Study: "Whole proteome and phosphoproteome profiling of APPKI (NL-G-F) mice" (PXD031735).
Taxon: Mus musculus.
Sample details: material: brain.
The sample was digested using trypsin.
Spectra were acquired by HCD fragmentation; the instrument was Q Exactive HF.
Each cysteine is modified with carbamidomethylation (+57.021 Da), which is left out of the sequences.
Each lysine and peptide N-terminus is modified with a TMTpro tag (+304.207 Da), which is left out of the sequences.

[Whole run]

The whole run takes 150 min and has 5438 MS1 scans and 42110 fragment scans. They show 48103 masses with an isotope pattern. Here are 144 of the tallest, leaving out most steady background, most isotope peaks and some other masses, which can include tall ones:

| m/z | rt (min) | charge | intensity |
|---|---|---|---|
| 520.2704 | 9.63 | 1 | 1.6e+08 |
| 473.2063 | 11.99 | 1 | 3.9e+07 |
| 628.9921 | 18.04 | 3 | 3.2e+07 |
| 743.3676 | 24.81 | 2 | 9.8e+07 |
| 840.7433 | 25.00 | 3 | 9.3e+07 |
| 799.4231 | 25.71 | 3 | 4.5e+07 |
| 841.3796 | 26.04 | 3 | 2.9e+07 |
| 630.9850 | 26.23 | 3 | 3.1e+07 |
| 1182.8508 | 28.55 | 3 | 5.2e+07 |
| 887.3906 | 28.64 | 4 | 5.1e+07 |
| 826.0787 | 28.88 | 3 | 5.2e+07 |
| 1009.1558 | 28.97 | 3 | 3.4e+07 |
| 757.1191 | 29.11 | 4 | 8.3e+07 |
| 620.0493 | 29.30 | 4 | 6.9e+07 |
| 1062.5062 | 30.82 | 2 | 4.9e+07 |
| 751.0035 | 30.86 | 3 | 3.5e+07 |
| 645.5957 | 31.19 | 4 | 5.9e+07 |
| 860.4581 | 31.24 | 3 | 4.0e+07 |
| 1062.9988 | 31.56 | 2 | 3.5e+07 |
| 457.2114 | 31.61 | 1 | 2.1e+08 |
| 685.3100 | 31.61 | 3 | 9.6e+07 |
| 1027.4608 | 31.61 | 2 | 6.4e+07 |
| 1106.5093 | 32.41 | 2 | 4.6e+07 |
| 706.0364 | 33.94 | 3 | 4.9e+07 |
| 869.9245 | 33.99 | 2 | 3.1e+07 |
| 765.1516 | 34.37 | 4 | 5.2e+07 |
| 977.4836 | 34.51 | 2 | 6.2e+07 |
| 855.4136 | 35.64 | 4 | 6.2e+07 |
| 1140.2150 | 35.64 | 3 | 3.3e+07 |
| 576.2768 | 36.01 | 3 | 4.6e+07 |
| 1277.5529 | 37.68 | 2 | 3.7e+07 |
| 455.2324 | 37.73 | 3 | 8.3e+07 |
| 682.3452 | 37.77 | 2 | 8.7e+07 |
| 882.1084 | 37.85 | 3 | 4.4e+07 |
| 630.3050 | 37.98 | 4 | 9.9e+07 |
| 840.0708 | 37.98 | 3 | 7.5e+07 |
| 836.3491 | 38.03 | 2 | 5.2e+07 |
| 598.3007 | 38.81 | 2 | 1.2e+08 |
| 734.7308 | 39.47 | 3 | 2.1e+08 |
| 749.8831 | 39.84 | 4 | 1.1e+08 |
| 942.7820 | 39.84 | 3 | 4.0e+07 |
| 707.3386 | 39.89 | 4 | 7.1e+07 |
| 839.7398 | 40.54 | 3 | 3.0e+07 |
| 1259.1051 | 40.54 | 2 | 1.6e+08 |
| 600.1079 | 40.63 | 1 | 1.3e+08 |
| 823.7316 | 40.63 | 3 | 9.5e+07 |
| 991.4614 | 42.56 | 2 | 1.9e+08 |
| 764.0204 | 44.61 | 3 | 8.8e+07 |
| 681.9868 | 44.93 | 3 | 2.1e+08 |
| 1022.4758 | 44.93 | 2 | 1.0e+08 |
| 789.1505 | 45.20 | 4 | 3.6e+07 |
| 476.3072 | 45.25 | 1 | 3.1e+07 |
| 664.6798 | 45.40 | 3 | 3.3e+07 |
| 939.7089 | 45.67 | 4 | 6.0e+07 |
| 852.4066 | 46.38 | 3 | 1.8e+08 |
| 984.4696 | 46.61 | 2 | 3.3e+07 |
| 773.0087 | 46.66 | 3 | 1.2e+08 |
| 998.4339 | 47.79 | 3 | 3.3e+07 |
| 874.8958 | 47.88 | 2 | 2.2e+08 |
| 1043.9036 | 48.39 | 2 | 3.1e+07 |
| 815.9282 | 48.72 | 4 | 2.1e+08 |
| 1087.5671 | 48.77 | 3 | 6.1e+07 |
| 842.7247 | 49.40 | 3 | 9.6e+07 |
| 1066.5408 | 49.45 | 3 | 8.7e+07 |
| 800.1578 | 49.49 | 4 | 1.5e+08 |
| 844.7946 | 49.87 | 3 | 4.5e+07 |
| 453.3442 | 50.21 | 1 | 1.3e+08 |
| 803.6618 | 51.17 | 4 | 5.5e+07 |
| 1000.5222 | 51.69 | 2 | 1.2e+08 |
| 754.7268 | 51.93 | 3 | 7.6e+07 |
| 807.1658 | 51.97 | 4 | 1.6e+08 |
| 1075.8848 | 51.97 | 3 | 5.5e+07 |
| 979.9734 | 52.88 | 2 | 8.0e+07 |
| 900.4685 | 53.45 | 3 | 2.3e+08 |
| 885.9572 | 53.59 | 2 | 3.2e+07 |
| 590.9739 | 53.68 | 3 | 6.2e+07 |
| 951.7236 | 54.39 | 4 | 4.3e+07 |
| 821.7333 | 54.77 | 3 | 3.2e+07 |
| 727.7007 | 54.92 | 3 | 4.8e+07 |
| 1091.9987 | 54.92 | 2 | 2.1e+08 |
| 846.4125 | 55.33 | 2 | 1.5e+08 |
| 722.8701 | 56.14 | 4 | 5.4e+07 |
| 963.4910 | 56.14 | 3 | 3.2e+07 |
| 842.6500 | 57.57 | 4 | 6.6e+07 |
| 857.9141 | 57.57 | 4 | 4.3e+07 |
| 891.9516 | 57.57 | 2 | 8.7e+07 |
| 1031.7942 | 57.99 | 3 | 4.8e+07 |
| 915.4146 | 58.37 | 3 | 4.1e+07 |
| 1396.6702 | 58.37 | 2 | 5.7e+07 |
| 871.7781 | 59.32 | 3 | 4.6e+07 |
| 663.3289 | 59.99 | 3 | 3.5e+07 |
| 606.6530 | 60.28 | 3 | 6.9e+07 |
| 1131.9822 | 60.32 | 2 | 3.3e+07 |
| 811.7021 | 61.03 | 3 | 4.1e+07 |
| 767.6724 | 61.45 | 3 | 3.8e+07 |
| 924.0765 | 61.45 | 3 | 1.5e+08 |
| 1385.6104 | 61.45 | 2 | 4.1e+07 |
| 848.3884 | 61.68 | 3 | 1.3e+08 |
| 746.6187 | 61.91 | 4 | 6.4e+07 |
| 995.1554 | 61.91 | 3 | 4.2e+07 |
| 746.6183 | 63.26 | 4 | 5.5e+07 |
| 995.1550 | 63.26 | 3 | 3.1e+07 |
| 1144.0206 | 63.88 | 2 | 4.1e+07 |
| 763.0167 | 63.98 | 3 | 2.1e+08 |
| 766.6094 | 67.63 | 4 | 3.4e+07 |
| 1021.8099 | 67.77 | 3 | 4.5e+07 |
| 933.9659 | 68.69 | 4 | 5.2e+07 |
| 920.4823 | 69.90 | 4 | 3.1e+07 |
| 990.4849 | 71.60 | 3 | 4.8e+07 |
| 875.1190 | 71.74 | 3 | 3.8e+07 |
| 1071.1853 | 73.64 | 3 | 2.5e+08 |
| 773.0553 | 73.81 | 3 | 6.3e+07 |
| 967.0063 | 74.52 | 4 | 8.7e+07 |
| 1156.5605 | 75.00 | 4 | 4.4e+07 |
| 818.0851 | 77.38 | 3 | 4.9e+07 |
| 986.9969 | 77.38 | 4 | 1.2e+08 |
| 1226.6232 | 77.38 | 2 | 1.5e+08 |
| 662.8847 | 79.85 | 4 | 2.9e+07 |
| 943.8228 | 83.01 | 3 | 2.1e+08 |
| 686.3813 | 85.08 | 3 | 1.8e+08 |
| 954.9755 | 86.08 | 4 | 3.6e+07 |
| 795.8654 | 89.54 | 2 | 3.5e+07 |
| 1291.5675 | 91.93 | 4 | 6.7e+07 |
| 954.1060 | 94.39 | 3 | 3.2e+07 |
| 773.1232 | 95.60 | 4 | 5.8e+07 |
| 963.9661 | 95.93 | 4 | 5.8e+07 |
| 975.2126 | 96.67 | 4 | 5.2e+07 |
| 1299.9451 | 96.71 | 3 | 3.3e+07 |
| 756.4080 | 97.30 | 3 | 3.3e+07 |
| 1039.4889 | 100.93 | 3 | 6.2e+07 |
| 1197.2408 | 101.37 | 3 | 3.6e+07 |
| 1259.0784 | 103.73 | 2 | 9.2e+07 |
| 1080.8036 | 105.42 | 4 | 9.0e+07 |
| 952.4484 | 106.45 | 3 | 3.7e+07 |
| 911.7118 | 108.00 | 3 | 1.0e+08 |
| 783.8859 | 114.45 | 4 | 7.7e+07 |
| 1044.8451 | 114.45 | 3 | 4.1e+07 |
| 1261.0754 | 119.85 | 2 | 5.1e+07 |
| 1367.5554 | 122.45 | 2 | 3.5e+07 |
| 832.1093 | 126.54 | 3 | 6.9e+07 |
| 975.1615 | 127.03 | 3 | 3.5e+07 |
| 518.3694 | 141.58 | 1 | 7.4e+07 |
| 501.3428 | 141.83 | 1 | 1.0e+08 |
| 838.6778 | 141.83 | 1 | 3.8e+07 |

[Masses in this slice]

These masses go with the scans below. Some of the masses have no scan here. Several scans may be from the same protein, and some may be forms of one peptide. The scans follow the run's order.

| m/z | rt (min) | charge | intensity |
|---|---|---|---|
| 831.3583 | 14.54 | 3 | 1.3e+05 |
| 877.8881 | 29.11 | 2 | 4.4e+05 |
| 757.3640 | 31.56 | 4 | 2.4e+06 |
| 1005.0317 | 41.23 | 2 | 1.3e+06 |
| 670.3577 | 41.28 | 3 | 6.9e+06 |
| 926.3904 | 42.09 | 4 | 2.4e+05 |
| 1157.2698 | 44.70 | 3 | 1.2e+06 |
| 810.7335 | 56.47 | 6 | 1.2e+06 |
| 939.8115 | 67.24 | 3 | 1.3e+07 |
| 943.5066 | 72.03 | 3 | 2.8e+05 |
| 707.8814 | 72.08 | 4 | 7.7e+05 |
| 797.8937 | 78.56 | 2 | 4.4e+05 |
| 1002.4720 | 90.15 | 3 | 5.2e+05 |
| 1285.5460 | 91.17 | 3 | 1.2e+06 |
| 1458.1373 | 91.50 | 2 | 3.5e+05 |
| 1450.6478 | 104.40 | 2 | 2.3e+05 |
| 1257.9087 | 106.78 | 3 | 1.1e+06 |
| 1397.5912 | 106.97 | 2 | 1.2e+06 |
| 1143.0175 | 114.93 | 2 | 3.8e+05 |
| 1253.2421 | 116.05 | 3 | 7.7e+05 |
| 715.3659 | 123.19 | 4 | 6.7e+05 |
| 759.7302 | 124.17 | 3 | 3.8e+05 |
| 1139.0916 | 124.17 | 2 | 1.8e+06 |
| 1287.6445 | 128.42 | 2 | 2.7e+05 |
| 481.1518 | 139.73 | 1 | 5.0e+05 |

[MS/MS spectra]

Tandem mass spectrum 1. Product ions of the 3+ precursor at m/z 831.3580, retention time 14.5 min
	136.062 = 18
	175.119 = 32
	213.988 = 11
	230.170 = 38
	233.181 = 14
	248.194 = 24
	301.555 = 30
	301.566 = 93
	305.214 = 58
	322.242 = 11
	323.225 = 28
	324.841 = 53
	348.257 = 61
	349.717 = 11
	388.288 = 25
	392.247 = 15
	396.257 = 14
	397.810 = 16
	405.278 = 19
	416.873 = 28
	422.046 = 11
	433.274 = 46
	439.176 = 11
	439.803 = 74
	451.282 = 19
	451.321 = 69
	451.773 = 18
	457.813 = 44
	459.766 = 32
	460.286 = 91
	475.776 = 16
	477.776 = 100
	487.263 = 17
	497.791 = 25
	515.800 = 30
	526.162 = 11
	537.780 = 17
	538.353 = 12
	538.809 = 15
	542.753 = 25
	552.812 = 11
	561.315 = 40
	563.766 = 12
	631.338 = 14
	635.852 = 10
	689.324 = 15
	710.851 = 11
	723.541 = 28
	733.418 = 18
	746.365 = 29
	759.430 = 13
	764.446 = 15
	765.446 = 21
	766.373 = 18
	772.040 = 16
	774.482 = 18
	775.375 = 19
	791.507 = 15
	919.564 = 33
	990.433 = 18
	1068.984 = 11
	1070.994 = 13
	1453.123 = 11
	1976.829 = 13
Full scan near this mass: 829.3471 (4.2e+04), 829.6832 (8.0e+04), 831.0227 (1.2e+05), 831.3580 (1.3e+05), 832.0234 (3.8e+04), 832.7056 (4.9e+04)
Proposed peptide: QES[Phospho]DEDS[Phospho]DSDQPSRK isolated at M+1
Confidence in the match: 0.98
Source protein: RNA polymerase-associated protein CTR9 homolog (Ctr9, Q62018)
Peak assignments:
  305.21 whole tag
  396.26 y(4)^2+
  405.28 a(1)
  433.27 b(1)
  451.28 y(5)-H2O^2+
  451.32 y(1)
  451.77 y(5)-NH3^2+
  460.29 y(5)^2+
  561.32 y(7)^2+
  631.34 b(3)-H3PO4
  710.85 y(10)-H3PO4^2+
  746.37 b(4)-H3PO4
  774.48 y(4)-NH3
  775.38 y(11)-H3PO4^2+
  791.51 y(4)
  919.56 y(5)
  990.43 b(6)-H3PO4

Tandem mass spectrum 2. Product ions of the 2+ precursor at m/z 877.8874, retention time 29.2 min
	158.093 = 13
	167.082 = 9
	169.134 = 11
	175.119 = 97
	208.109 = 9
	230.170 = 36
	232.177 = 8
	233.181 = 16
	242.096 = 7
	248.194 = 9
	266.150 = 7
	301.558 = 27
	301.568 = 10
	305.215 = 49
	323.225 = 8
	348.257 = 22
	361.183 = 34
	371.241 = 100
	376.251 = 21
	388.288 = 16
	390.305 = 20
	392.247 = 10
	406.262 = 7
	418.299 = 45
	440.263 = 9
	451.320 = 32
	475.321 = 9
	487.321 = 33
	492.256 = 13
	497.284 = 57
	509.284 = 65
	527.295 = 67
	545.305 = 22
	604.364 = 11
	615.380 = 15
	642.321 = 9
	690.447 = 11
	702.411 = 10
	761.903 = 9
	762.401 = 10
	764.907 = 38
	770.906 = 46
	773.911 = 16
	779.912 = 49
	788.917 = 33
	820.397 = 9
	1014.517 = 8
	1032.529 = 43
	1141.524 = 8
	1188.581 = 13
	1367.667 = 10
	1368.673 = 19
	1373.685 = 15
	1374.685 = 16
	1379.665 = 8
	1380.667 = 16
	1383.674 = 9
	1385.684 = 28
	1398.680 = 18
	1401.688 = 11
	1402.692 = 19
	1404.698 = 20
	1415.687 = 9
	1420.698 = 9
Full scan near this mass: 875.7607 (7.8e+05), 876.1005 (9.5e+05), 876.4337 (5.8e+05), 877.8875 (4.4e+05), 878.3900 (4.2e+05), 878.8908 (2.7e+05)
Proposed peptide: LS[Phospho]QSSQDSS[Phospho]PVR
Confidence in the match: 0.80
Competing matches: LSQS[Phospho]SQDSS[Phospho]PVR (confidence 0.10)
Source protein: Histone acetyltransferase KAT7 (Kat7, Q5SVQ0)
Peak assignments, assuming the first:
  158.09 y(1)-NH3
  175.12 y(1)
  305.22 whole tag
  371.24 y(3)
  390.31 a(1)
  418.30 b(1)
  440.26 y(4)-H3PO4
  487.32 b(2)-H3PO4
  527.30 y(5)-H3PO4
  615.38 b(3)-H3PO4
  642.32 y(6)-H3PO4
  702.41 b(4)-H3PO4
  1032.53 b(7)-H3PO4

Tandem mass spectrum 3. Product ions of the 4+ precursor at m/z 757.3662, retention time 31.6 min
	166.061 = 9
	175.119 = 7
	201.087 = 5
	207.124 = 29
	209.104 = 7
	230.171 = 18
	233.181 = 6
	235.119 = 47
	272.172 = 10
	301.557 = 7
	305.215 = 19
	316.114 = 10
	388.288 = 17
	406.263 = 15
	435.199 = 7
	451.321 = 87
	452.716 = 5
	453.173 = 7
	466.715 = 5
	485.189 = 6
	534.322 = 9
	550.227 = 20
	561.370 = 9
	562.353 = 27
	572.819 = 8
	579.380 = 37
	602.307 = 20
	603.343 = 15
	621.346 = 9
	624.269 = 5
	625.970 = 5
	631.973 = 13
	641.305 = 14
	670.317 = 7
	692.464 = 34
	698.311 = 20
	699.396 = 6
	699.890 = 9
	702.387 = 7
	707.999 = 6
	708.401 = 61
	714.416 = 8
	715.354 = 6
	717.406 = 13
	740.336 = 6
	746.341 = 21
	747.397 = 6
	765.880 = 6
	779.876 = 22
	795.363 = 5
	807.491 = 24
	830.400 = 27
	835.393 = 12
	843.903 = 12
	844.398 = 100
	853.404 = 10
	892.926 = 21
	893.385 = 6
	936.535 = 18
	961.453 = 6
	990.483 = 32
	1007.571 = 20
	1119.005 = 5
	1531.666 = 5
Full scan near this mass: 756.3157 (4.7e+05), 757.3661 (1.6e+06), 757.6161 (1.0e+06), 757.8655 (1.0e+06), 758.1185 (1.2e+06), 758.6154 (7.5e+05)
Proposed peptide: not identified

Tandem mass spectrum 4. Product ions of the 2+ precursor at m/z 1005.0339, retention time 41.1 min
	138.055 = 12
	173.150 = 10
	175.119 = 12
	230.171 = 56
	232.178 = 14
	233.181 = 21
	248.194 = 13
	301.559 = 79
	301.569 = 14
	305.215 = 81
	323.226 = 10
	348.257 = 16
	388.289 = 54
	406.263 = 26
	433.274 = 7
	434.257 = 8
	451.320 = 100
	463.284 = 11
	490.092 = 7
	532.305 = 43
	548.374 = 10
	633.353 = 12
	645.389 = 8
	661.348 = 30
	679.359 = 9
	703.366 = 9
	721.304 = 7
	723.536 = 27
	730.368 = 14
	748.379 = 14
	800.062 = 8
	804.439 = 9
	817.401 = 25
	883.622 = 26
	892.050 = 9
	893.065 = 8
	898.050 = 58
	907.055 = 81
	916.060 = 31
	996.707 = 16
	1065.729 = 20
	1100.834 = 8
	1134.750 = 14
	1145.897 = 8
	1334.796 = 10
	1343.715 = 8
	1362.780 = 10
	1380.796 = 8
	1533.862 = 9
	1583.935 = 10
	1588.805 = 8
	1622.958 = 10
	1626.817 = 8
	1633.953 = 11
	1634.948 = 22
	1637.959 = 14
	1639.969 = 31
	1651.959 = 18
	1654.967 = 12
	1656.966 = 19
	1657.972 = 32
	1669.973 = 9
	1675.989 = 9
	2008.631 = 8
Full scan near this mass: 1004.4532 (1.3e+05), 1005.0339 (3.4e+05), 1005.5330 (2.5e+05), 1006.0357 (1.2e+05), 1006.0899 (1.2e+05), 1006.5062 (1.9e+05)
Proposed peptide: TGSES[Phospho]S[Phospho]LKK
Confidence in the match: 0.90
Competing matches: TGS[Phospho]ESS[Phospho]LKK (confidence 0.10)
Source protein: DmX-like protein 1 (Dmxl1, Q6PNC0)
Peak assignments, assuming the first:
  305.22 whole tag
  406.26 b(1)
  451.32 y(1)
  463.28 b(2)
  532.31 b(3)-H2O
  661.35 b(4)-H2O
  679.36 b(4)
  748.38 b(5)-H3PO4
  883.62 y(2)
  996.71 y(3)
  1065.73 y(4)-H3PO4

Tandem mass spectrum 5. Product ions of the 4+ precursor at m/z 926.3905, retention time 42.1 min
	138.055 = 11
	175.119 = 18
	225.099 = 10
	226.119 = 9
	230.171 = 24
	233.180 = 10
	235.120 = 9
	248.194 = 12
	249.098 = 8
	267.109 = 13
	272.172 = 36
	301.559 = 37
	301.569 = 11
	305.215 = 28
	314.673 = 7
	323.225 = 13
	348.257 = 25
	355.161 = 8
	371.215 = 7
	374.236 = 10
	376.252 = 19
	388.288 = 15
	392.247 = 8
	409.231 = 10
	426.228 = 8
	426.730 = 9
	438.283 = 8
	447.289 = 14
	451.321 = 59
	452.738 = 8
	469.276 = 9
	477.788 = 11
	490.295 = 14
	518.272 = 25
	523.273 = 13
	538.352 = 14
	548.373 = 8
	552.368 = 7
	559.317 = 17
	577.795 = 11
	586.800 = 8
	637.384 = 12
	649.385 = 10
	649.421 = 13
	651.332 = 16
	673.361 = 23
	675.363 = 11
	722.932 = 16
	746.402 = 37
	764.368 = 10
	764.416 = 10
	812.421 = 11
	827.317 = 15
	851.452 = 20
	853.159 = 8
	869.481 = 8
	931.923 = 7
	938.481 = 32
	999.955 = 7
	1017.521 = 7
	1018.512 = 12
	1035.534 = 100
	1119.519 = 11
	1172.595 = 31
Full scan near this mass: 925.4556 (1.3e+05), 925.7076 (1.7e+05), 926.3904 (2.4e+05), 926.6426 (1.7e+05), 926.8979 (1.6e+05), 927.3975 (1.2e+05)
Proposed peptide: ANS[Phospho]NLT[Phospho]LT[Phospho]DTEHENTETDHPSSLQNHPR
Confidence in the match: 0.40
Competing matches: ANS[Phospho]NLT[Phospho]LTDT[Phospho]EHENTETDHPSSLQNHPR (confidence 0.30); ANS[Phospho]NLTLT[Phospho]DT[Phospho]EHENTETDHPSSLQNHPR (confidence 0.15); none of these (confidence 0.15)
Source protein: Teneurin-4 (Tenm4, Q3UHK6)
Peak assignments, assuming the first:
  175.12 y(1)
  235.12 internal HP
  249.10 internal EH-H2O
  267.11 internal EH
  272.17 y(2)
  305.22 whole tag
  348.26 a(1)
  376.25 b(1)
  409.23 y(3)
  426.23 y(7)^2+
  490.30 b(2)
  518.27 y(9)^2+
  523.27 y(4)
  559.32 b(3)-H3PO4
  577.80 y(10)-H2O^2+
  586.80 y(10)^2+
  651.33 y(5)
  673.36 b(4)-H3PO4
  764.42 y(6)
  851.45 y(7)
  938.48 y(8)
  999.96 y(17)^2+
  1017.52 y(9)-H2O
  1018.51 y(9)-NH3
  1035.53 y(9)
  1172.60 y(10)

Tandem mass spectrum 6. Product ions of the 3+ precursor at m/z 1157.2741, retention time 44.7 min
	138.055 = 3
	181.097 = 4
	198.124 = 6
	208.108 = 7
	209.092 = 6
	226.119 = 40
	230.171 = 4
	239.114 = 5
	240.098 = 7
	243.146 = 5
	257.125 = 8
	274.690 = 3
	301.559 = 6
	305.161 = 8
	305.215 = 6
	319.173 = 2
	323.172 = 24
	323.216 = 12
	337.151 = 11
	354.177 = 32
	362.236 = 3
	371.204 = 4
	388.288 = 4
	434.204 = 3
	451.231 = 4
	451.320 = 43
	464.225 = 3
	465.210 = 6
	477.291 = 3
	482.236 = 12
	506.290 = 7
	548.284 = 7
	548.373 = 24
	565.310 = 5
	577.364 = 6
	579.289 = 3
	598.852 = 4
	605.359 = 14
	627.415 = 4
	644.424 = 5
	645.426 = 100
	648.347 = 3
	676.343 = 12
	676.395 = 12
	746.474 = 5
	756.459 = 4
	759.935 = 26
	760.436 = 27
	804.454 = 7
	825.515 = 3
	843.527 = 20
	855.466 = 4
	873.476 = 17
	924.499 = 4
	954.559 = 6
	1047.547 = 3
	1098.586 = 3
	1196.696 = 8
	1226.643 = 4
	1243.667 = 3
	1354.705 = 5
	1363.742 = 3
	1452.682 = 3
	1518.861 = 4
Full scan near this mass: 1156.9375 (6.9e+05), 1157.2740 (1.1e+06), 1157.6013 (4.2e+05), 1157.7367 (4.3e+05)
Proposed peptide: SNS[Phospho]NKT[Phospho]MDPSCLKWTPPK isolated at M+2
Confidence in the match: 0.10
Competing matches: SNS[Phospho]NKTMDPS[Phospho]CLKWTPPK isolated at M+2 (confidence 0.10); SNSNKT[Phospho]MDPS[Phospho]CLKWTPPK isolated at M+2 (confidence 0.10); none of these (confidence 0.70)
Source protein: Histone acetyltransferase KAT7 (Kat7, Q5SVQ0), if the peptide is right
Peak assignments, assuming the first:
  274.69 y(2)^2+
  305.22 whole tag
  323.22 y(3)^2+
  451.32 y(1)
  506.29 b(2)
  548.37 y(2)
  627.42 y(3)-H2O
  645.43 y(3)
  746.47 y(4)

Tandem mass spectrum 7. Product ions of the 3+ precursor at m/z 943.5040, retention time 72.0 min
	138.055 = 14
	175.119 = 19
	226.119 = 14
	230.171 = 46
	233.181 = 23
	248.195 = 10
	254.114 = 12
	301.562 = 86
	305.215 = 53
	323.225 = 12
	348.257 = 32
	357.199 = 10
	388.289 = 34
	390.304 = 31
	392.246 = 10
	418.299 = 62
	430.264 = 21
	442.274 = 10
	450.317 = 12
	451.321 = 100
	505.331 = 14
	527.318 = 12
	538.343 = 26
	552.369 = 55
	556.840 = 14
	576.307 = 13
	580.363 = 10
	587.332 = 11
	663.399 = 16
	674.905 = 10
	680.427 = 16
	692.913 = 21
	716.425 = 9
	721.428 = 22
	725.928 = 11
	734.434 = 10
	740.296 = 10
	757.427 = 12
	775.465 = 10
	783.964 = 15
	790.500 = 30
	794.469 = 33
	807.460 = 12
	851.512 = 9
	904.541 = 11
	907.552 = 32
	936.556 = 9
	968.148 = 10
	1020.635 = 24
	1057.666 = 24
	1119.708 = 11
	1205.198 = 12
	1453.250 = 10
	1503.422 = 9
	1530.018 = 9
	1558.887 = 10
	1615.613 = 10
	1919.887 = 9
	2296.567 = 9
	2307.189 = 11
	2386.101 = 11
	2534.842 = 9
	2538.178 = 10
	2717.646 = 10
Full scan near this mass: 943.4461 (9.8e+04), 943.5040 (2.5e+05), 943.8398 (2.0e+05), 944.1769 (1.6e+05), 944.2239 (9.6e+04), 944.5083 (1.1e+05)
Proposed peptide: ISS[Phospho]KS[Phospho]PGHM[Oxidation]VILNQTK
Confidence in the match: 0.95
Source protein: SAFB-like transcription modulator (Sltm, Q8CH25)
Peak assignments:
  305.22 whole tag
  390.30 a(1)
  418.30 b(1)
  451.32 y(1)
  505.33 b(2)
  552.37 y(2)
  587.33 b(5)-H3PO4^2+
  663.40 y(3)-NH3
  680.43 y(3)
  794.47 y(4)
  907.55 y(5)
  1020.64 y(6)
  1119.71 y(7)

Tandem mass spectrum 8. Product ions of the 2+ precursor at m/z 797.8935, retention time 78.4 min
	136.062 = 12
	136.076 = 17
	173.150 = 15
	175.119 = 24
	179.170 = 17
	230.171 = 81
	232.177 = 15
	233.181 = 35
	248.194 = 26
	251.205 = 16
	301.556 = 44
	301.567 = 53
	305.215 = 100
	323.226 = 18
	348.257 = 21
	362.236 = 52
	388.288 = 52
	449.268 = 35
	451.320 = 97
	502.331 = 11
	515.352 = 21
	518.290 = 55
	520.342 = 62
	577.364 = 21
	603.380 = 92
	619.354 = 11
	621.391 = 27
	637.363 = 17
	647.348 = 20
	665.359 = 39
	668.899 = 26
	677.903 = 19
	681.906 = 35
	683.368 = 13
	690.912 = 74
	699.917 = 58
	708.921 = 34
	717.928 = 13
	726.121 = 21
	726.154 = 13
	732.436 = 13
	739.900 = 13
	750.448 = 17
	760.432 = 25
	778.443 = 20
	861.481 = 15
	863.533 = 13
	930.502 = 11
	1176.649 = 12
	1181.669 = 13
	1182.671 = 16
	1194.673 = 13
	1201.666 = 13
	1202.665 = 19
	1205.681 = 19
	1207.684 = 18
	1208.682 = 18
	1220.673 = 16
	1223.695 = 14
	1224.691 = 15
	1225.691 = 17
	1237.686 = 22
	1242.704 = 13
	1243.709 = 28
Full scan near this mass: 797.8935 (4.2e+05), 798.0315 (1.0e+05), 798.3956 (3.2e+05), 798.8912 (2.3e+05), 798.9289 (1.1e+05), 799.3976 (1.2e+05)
Proposed peptide: GSS[Phospho]FLTS[Phospho]K
Confidence in the match: 0.95
Source protein: DmX-like protein 1 (Dmxl1, Q6PNC0)
Peak assignments:
  305.22 whole tag
  362.24 b(1)
  449.27 b(2)
  451.32 y(1)
  518.29 b(3)-H3PO4
  520.34 y(2)-H3PO4
  621.39 y(3)-H3PO4
  665.36 b(4)-H3PO4
  778.44 b(5)-H3PO4

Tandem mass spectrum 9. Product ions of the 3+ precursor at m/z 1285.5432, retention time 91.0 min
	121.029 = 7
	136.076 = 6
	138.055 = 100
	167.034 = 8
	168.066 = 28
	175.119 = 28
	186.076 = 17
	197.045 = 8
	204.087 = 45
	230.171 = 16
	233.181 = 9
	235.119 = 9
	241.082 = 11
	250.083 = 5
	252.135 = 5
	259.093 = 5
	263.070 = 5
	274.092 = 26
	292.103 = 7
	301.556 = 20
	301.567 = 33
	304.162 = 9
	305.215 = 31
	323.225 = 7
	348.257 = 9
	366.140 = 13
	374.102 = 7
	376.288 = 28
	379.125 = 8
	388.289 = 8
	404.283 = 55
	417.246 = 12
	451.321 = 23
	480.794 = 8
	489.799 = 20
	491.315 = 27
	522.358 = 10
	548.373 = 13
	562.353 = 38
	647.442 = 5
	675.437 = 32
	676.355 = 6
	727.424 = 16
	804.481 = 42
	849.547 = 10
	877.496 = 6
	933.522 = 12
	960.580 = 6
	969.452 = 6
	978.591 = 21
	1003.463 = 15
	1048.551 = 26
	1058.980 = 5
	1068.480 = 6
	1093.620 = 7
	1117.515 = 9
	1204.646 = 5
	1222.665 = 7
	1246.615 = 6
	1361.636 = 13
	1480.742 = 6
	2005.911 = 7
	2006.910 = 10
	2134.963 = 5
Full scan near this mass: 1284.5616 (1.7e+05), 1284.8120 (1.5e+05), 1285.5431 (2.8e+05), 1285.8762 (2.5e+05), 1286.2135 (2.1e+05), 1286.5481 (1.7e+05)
Proposed peptide: VSALEEDM[Oxidation]DDVES[Phospho]S[Phospho]EEEEEEDEKLER
Confidence in the match: 0.99
Source protein: Pre-mRNA-splicing factor 38A (Prpf38a, Q4FK66)
Peak assignments:
  175.12 y(1)
  304.16 y(2)
  305.22 whole tag
  376.29 a(1)
  404.28 b(1)
  417.25 y(3)
  480.79 y(5)-H2O^2+
  489.80 y(5)^2+
  491.32 b(2)
  562.35 b(3)
  647.44 a(4)
  675.44 b(4)
  676.36 y(8)^2+
  804.48 b(5)
  849.55 y(4)
  933.52 b(6)
  960.58 y(5)-H2O
  978.59 y(5)
  1048.55 b(7)
  1093.62 y(6)
  1204.65 y(7)-H2O
  1222.67 y(7)
  1246.62 b(9)-CH4SO
  1361.64 b(10)-CH4SO
  1480.74 y(9)

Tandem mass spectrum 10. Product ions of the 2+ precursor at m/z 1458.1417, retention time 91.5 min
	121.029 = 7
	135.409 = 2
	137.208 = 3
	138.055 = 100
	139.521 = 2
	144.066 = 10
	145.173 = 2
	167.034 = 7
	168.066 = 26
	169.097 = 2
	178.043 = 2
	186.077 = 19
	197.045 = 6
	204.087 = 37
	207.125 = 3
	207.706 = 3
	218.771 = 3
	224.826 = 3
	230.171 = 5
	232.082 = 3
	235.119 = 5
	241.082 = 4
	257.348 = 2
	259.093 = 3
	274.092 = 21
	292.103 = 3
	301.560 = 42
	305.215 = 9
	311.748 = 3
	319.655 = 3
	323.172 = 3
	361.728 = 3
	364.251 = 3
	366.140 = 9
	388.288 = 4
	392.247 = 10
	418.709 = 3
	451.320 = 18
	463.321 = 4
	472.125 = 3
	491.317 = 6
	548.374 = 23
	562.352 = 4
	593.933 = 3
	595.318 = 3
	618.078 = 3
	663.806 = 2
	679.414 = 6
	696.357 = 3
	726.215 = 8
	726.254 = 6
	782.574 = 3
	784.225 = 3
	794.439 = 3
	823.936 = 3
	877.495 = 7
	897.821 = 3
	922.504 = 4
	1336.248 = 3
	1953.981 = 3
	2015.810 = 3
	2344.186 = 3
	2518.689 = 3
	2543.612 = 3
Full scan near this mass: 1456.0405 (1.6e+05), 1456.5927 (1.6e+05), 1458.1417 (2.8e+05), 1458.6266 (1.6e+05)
Proposed peptide: SVASNQS[Phospho]EM[Oxidation]EYSS[Phospho]LQDMPK
Confidence in the match: 0.15
Competing matches: SVAS[Phospho]NQSEM[Oxidation]EYSS[Phospho]LQDMPK (confidence 0.15); SVASNQSEM[Oxidation]EYS[Phospho]S[Phospho]LQDMPK (confidence 0.15); SVASNQS[Phospho]EM[Oxidation]EYS[Phospho]SLQDMPK (confidence 0.15); none of these (confidence 0.40)
Source protein: Cell cycle and apoptosis regulator protein 2 (Ccar2, Q8VDP4), if the peptide is right
Peak assignments, assuming the first:
  305.22 whole tag
  364.25 a(1)
  392.25 b(1)
  451.32 y(1)
  463.32 a(2)
  491.32 b(2)
  548.37 y(2)
  562.35 b(3)
  679.41 y(3)
  794.44 y(4)
  922.50 y(5)

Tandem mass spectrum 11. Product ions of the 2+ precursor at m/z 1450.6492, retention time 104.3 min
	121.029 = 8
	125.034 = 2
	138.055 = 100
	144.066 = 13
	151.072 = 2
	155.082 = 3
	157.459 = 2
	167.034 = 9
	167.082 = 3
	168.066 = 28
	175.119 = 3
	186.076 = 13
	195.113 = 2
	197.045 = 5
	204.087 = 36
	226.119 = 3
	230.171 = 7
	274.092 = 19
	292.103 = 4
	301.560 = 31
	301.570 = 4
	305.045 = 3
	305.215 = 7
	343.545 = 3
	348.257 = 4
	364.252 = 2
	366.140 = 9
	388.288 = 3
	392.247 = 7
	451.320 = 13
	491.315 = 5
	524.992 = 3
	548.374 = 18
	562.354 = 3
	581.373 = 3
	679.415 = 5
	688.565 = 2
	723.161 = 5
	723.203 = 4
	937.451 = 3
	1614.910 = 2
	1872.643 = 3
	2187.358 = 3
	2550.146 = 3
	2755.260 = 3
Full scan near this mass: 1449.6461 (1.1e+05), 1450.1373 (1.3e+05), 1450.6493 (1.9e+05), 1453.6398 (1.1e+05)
Proposed peptide: SVAS[Phospho]NQSEMEYSS[Phospho]LQDMPK isolated at M+1
Confidence in the match: 0.15
Competing matches: SVASNQS[Phospho]EMEYSS[Phospho]LQDMPK isolated at M+1 (confidence 0.15); SVASNQSEMEYS[Phospho]S[Phospho]LQDMPK isolated at M+1 (confidence 0.10); SVAS[Phospho]NQSEMEYS[Phospho]SLQDMPK isolated at M+1 (confidence 0.10); none of these (confidence 0.50)
Source protein: Cell cycle and apoptosis regulator protein 2 (Ccar2, Q8VDP4), if the peptide is right
Peak assignments, assuming the first:
  305.22 whole tag
  364.25 a(1)
  392.25 b(1)
  451.32 y(1)
  491.32 b(2)
  548.37 y(2)
  562.35 b(3)
  679.42 y(3)

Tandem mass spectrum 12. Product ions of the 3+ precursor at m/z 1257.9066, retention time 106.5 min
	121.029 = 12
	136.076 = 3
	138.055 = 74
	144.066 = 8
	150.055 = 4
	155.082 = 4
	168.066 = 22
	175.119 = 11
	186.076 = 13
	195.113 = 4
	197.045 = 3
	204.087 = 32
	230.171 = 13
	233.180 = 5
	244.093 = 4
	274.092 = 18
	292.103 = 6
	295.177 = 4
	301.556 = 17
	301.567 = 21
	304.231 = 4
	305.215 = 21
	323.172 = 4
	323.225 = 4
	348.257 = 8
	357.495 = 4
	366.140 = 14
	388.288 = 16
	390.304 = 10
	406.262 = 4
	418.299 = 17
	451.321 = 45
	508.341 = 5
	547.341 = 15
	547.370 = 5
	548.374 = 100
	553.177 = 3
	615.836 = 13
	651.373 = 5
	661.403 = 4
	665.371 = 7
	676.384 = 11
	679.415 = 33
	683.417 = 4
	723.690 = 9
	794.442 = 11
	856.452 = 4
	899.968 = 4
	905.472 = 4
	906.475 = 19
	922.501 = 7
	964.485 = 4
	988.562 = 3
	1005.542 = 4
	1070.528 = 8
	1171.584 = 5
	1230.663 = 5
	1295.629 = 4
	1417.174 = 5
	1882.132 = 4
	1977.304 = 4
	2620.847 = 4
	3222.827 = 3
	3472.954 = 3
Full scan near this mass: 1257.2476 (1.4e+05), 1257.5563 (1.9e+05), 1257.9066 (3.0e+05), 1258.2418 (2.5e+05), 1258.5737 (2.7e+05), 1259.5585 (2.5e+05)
Proposed peptide: LEETEVRS[Phospho]VASNQSEM[Oxidation]EYS[Phospho]SLQDMPK
Confidence in the match: 0.30
Competing matches: LEETEVRS[Phospho]VASNQSEM[Oxidation]EYSS[Phospho]LQDMPK (confidence 0.20); LEETEVRS[Phospho]VASNQS[Phospho]EM[Oxidation]EYSSLQDMPK (confidence 0.15); LEETEVRS[Phospho]VAS[Phospho]NQSEM[Oxidation]EYSSLQDMPK (confidence 0.10); none of these (confidence 0.25)
Source protein: Cell cycle and apoptosis regulator protein 2 (Ccar2, Q8VDP4), if the peptide is right
Peak assignments, assuming the first:
  136.08 imm(Y)
  244.09 internal QD
  305.22 whole tag
  390.30 a(1)
  418.30 b(1)
  451.32 y(1)
  547.34 b(2)
  548.37 y(2)
  615.84 b(8)-H3PO4^2+
  661.40 y(3)-H2O
  665.37 b(9)-H3PO4^2+
  676.38 b(3)
  679.42 y(3)
  794.44 y(4)
  905.47 y(5)-NH3
  906.48 b(5)
  922.50 y(5)
  1005.54 b(6)
  1230.66 b(8)-H3PO4

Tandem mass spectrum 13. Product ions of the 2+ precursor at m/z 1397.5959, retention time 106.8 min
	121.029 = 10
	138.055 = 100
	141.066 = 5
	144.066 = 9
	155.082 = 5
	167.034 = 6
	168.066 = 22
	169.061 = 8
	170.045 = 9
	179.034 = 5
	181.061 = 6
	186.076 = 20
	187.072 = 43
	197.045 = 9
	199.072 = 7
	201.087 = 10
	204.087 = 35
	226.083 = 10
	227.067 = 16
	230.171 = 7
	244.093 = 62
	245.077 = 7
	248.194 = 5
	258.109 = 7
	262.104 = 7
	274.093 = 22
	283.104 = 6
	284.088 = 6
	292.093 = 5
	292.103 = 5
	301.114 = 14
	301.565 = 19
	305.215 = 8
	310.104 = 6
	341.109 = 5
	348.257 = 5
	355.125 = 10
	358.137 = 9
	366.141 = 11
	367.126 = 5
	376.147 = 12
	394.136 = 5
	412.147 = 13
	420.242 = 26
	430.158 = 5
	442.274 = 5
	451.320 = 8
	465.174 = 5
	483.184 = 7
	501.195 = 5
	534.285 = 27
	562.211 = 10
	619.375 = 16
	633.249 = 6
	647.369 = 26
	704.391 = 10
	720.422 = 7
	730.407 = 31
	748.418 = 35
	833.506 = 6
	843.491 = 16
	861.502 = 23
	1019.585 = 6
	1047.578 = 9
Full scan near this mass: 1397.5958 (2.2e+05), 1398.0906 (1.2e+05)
Proposed peptide: DNLTLWT[Phospho]SDTQGDEAEAGEGGEN isolated at M+1
Confidence in the match: 0.40
Competing matches: DNLTLWTS[Phospho]DTQGDEAEAGEGGEN isolated at M+1 (confidence 0.25); DNLTLWTSDT[Phospho]QGDEAEAGEGGEN isolated at M+1 (confidence 0.20)
Source protein: 14-3-3 protein zeta/delta (Ywhaz, P63101)
Peak assignments, assuming the first:
  244.09 y(2)-H2O
  245.08 y(2)-NH3
  258.11 internal EAG
  262.10 y(2)
  301.11 y(3)-H2O
  305.22 whole tag
  358.14 y(4)-H2O
  376.15 y(4)
  420.24 b(1)
  430.16 internal QGDE
  534.29 b(2)
  562.21 y(6)
  619.38 a(3)
  633.25 y(7)
  647.37 b(3)
  720.42 a(4)
  730.41 b(4)-H2O
  748.42 b(4)
  833.51 a(5)
  843.49 b(5)-H2O
  861.50 b(5)
  1019.59 a(6)
  1047.58 b(6)

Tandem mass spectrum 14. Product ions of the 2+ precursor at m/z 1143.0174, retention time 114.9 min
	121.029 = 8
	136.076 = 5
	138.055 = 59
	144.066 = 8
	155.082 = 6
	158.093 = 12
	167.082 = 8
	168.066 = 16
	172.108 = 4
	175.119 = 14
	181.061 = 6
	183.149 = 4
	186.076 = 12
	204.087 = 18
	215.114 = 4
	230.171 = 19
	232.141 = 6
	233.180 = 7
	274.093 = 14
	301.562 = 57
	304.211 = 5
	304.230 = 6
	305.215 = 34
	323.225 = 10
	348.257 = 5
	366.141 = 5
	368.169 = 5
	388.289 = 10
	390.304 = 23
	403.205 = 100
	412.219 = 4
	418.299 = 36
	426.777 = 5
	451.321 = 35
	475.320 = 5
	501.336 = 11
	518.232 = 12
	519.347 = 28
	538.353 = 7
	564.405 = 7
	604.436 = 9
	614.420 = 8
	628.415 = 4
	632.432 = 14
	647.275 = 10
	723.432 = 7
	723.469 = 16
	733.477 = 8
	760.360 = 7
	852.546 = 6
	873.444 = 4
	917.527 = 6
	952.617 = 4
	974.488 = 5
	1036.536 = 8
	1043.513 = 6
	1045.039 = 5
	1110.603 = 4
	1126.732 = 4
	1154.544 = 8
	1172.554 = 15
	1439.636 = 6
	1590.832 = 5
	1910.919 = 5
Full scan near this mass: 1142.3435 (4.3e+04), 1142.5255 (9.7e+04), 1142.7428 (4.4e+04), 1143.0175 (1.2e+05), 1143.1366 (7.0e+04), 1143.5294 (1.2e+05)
Proposed peptide: LTLTS[Phospho]DES[Phospho]TLIEDGNGR
Confidence in the match: 0.95
Source protein: Serine incorporator 1 (Serinc1, Q9QZI8)
Peak assignments:
  158.09 y(1)-NH3
  175.12 y(1)
  215.11 y(2)-NH3
  232.14 y(2)
  305.22 whole tag
  390.30 a(1)
  403.21 y(4)
  418.30 b(1)
  501.34 b(2)-H2O
  518.23 y(5)
  519.35 b(2)
  604.44 a(3)
  614.42 b(3)-H2O
  632.43 b(3)
  647.28 y(6)
  733.48 b(4)
  760.36 y(7)
  873.44 y(8)
  917.53 b(6)-H3PO4
  974.49 y(9)
  1043.51 y(10)-H3PO4
  1172.55 y(11)-H3PO4

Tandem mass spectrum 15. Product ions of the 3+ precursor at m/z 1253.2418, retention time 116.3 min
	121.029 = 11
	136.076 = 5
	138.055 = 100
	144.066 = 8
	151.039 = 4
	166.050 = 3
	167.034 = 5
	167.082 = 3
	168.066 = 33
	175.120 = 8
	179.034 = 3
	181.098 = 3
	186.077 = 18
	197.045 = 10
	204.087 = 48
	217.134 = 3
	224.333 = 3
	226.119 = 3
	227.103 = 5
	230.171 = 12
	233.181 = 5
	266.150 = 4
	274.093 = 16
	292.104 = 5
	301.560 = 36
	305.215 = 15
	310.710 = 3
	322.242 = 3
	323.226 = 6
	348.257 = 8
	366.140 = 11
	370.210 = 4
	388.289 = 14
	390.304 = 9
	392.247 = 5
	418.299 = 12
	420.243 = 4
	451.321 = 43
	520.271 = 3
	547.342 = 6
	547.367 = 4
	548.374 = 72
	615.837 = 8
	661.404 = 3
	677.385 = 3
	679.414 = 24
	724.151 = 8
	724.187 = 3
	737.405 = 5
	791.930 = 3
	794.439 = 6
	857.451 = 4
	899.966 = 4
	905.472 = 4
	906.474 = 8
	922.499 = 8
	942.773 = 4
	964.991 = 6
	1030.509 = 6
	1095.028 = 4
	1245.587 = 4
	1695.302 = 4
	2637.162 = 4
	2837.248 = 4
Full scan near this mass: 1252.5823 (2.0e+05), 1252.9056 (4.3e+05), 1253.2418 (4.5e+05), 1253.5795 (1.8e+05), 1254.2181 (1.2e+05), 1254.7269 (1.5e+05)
Proposed peptide: LEETEVRS[Phospho]VASNQSEMEYS[Phospho]SLQDMPK isolated at M+2
Confidence in the match: 0.25
Competing matches: LEETEVRS[Phospho]VASNQSEMEYSS[Phospho]LQDMPK isolated at M+2 (confidence 0.15); LEETEVRS[Phospho]VASNQS[Phospho]EMEYSSLQDMPK isolated at M+2 (confidence 0.10); LEETEVRS[Phospho]VAS[Phospho]NQSEMEYSSLQDMPK isolated at M+2 (confidence 0.10); none of these (confidence 0.40)
Source protein: Cell cycle and apoptosis regulator protein 2 (Ccar2, Q8VDP4), if the peptide is right
Peak assignments, assuming the first:
  136.08 imm(Y)
  305.22 whole tag
  390.30 a(1)
  418.30 b(1)
  451.32 y(1)
  547.34 b(2)
  548.37 y(2)
  615.84 b(8)-H3PO4^2+
  661.40 y(3)-H2O
  679.41 y(3)
  794.44 y(4)
  905.47 y(5)-NH3
  906.47 b(5)
  922.50 y(5)

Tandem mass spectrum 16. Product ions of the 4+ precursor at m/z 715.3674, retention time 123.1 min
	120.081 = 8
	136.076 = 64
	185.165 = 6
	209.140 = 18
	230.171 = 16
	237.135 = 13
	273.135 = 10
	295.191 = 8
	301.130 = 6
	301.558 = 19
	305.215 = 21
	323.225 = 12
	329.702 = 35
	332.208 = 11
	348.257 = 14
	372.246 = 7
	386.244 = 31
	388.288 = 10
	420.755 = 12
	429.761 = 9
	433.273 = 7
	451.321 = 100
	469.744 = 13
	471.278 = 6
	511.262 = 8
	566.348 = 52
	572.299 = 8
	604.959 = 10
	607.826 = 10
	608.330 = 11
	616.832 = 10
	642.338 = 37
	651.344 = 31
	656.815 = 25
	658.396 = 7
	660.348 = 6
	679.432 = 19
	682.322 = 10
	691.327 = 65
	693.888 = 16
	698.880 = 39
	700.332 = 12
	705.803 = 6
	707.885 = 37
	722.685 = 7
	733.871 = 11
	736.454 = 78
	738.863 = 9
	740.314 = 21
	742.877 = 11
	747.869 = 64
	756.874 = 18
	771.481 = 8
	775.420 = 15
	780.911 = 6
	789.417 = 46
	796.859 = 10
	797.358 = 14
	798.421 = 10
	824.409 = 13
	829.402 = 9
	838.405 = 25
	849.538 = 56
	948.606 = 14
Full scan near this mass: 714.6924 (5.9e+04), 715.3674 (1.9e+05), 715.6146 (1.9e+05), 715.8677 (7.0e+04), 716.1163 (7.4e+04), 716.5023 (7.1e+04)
Proposed peptide: QRS[Phospho]LS[Phospho]TSGESLYHVLGLDK
Confidence in the match: 0.65
Competing matches: QRS[Phospho]LSTS[Phospho]GESLYHVLGLDK (confidence 0.15); QRS[Phospho]LST[Phospho]SGESLYHVLGLDK (confidence 0.10)
Source protein: DnaJ homolog subfamily C member 5 (Dnajc5, P60904)
Peak assignments, assuming the first:
  136.08 imm(Y)
  209.14 internal HV-CO
  237.14 internal HV
  273.14 internal YH-CO
  295.19 b(2)^2+
  301.13 internal YH
  305.22 whole tag
  329.70 b(3)-H3PO4^2+
  386.24 b(4)-H3PO4^2+
  433.27 b(1)
  451.32 y(1)
  469.74 b(5)-H3PO4^2+
  566.35 y(2)
  608.33 y(14)^3+
  656.82 b(9)-H3PO4^2+
  658.40 b(3)-H3PO4
  679.43 y(3)
  700.33 b(10)-H3PO4^2+
  705.80 b(9)^2+
  736.45 y(4)
  740.31 b(10)-H2O^2+
  756.87 b(11)-H3PO4^2+
  771.48 b(4)-H3PO4
  796.86 b(11)-H2O^2+
  797.36 b(11)-H2O^2+ iso1
  838.41 b(12)-H3PO4^2+
  849.54 y(5)
  948.61 y(6)

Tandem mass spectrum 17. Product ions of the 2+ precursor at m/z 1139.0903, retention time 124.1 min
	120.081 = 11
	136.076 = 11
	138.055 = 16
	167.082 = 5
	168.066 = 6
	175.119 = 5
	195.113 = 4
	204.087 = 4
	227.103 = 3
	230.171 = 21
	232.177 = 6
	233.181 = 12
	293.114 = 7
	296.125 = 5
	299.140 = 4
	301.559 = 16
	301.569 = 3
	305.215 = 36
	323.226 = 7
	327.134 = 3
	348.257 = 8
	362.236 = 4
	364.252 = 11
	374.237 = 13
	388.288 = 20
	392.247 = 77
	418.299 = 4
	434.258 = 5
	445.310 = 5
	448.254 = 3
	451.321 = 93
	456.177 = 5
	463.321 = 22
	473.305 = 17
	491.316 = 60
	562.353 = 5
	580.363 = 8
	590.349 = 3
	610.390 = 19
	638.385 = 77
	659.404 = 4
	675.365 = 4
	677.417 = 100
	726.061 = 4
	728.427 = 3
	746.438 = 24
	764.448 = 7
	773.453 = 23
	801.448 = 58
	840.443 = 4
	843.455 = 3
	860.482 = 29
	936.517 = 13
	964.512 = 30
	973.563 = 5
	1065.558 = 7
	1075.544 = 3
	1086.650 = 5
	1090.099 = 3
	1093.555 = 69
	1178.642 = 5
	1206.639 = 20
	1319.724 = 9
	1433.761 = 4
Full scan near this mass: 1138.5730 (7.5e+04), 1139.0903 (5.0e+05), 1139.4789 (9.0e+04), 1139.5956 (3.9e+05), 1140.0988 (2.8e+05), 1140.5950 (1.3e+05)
Proposed peptide: SVFYYEILNS[Phospho]PEK
Confidence in the match: 0.99
Source protein: 14-3-3 protein zeta/delta (Ywhaz, P63101) (or a close relative)
Peak assignments:
  120.08 imm(F)
  136.08 imm(Y)
  227.10 internal PE
  293.11 internal YE
  299.14 internal YY-CO
  305.22 whole tag
  327.13 internal YY
  364.25 a(1)
  392.25 b(1)
  451.32 y(1)
  456.18 internal YYE
  463.32 a(2)
  473.31 b(2)-H2O
  491.32 b(2)
  562.35 y(2)-H2O
  580.36 y(2)
  610.39 a(3)
  638.39 b(3)
  659.40 y(3)-H2O
  677.42 y(3)
  746.44 y(4)-H3PO4
  773.45 a(4)
  801.45 b(4)
  860.48 y(5)-H3PO4
  936.52 a(5)
  964.51 b(5)
  973.56 y(6)-H3PO4
  1065.56 a(6)
  1075.54 b(6)-H2O
  1086.65 y(7)-H3PO4
  1090.10 prec-H3PO4^2+
  1093.56 b(6)
  1178.64 a(7)
  1206.64 b(7)
  1319.72 b(8)
  1433.76 b(9)

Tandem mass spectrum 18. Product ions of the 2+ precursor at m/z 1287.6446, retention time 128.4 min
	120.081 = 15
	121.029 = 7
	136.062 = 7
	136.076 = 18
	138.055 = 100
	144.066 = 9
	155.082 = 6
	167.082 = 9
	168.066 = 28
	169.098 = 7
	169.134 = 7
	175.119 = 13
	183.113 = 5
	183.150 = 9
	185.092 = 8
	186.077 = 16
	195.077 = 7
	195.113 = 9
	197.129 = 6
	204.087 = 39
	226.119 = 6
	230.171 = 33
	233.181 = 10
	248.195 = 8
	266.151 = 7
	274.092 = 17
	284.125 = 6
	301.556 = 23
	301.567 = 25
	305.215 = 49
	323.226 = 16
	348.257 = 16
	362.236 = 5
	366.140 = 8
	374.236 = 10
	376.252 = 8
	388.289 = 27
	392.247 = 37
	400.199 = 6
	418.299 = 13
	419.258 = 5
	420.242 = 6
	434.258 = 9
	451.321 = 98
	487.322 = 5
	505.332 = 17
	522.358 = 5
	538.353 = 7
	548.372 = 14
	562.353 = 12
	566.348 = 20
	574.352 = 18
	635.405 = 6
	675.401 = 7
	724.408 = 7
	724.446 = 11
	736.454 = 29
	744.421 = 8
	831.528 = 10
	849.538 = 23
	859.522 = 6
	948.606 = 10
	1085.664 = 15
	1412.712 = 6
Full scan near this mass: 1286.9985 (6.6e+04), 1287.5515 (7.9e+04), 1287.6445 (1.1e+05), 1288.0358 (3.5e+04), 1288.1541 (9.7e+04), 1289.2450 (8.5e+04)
Proposed peptide: SLS[Phospho]TS[Phospho]GESLYHVLGLDK
Confidence in the match: 0.35
Competing matches: SLS[Phospho]TSGESLY[Phospho]HVLGLDK (confidence 0.25); SLS[Phospho]TSGES[Phospho]LYHVLGLDK (confidence 0.15); SLST[Phospho]S[Phospho]GESLYHVLGLDK (confidence 0.05); none of these (confidence 0.20)
Source protein: DnaJ homolog subfamily C member 5 (Dnajc5, P60904), if the peptide is right
Peak assignments, assuming the first:
  136.08 imm(Y)
  305.22 whole tag
  392.25 b(1)
  400.20 internal YHV
  451.32 y(1)
  487.32 b(2)-H2O
  505.33 b(2)
  566.35 y(2)
  574.35 b(3)-H3PO4
  675.40 b(4)-H3PO4
  736.45 y(4)
  831.53 y(5)-H2O
  849.54 y(5)
  948.61 y(6)
  1085.66 y(7)

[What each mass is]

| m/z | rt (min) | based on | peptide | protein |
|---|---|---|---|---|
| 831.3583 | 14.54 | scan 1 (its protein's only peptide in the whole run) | QES[Phospho]DEDS[Phospho]DSDQPSRK isolated at M+1 | Ctr9 (rests on one peptide) |
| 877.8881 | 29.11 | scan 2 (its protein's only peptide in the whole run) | LS[Phospho]QSSQDSS[Phospho]PVR (site uncertain) | Kat7 (rests on one peptide) |
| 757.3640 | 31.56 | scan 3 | no label | - |
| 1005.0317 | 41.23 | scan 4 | TGSES[Phospho]S[Phospho]LKK (site uncertain) | Dmxl1 |
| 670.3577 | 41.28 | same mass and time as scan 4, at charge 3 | TGSES[Phospho]S[Phospho]LKK (site uncertain) | Dmxl1 |
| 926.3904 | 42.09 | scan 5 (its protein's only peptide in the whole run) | ANS[Phospho]NLT[Phospho]LT[Phospho]DTEHENTETDHPSSLQNHPR (site uncertain) | Tenm4 (rests on one peptide) |
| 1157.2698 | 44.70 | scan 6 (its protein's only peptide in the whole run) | SNS[Phospho]NKT[Phospho]MDPSCLKWTPPK isolated at M+2 (only a guess) | Kat7, if the peptide is right (rests on one peptide) |
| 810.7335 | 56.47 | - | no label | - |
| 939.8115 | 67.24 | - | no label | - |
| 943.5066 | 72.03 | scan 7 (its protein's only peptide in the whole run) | ISS[Phospho]KS[Phospho]PGHM[Oxidation]VILNQTK | Sltm (rests on one peptide) |
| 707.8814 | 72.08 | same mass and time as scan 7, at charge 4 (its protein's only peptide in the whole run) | ISS[Phospho]KS[Phospho]PGHM[Oxidation]VILNQTK | Sltm (rests on one peptide) |
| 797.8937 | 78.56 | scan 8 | GSS[Phospho]FLTS[Phospho]K | Dmxl1 |
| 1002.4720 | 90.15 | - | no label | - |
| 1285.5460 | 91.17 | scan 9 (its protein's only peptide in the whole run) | VSALEEDM[Oxidation]DDVES[Phospho]S[Phospho]EEEEEEDEKLER | Prpf38a (rests on one peptide) |
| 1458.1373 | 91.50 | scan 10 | SVASNQS[Phospho]EM[Oxidation]EYSS[Phospho]LQDMPK (only a guess) | Ccar2, if the peptide is right |
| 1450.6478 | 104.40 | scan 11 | SVAS[Phospho]NQSEMEYSS[Phospho]LQDMPK isolated at M+1 (only a guess) | Ccar2, if the peptide is right |
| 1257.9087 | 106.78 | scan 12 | LEETEVRS[Phospho]VASNQSEM[Oxidation]EYS[Phospho]SLQDMPK (only a guess) | Ccar2, if the peptide is right |
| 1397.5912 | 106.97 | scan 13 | DNLTLWT[Phospho]SDTQGDEAEAGEGGEN isolated at M+1 (site uncertain) | Ywhaz |
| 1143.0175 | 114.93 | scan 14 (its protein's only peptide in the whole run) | LTLTS[Phospho]DES[Phospho]TLIEDGNGR | Serinc1 (rests on one peptide) |
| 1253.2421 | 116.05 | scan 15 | LEETEVRS[Phospho]VASNQSEMEYS[Phospho]SLQDMPK isolated at M+2 (only a guess) | Ccar2, if the peptide is right |
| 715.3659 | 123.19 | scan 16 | QRS[Phospho]LS[Phospho]TSGESLYHVLGLDK (site uncertain) | Dnajc5 |
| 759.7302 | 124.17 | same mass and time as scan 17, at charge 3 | SVFYYEILNS[Phospho]PEK | Ywhaz (or a close relative) |
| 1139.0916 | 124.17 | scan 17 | SVFYYEILNS[Phospho]PEK | Ywhaz (or a close relative) |
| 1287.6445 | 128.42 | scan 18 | SLS[Phospho]TS[Phospho]GESLYHVLGLDK (only a guess) | Dnajc5, if the peptide is right |
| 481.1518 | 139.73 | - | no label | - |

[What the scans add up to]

- Scans 4 and 8: 2 peptides of DmX-like protein 1 (Dmxl1, Q6PNC0). These scans cover residues 1424-1432 and 1894-1901 of its 3013 residues.
- Scans 13 and 17: 2 peptides of 14-3-3 protein zeta/delta (Ywhaz, P63101). These scans cover residues 175-187 and 223-245 of its 245 residues. 1 of the peptides could also come from a close relative.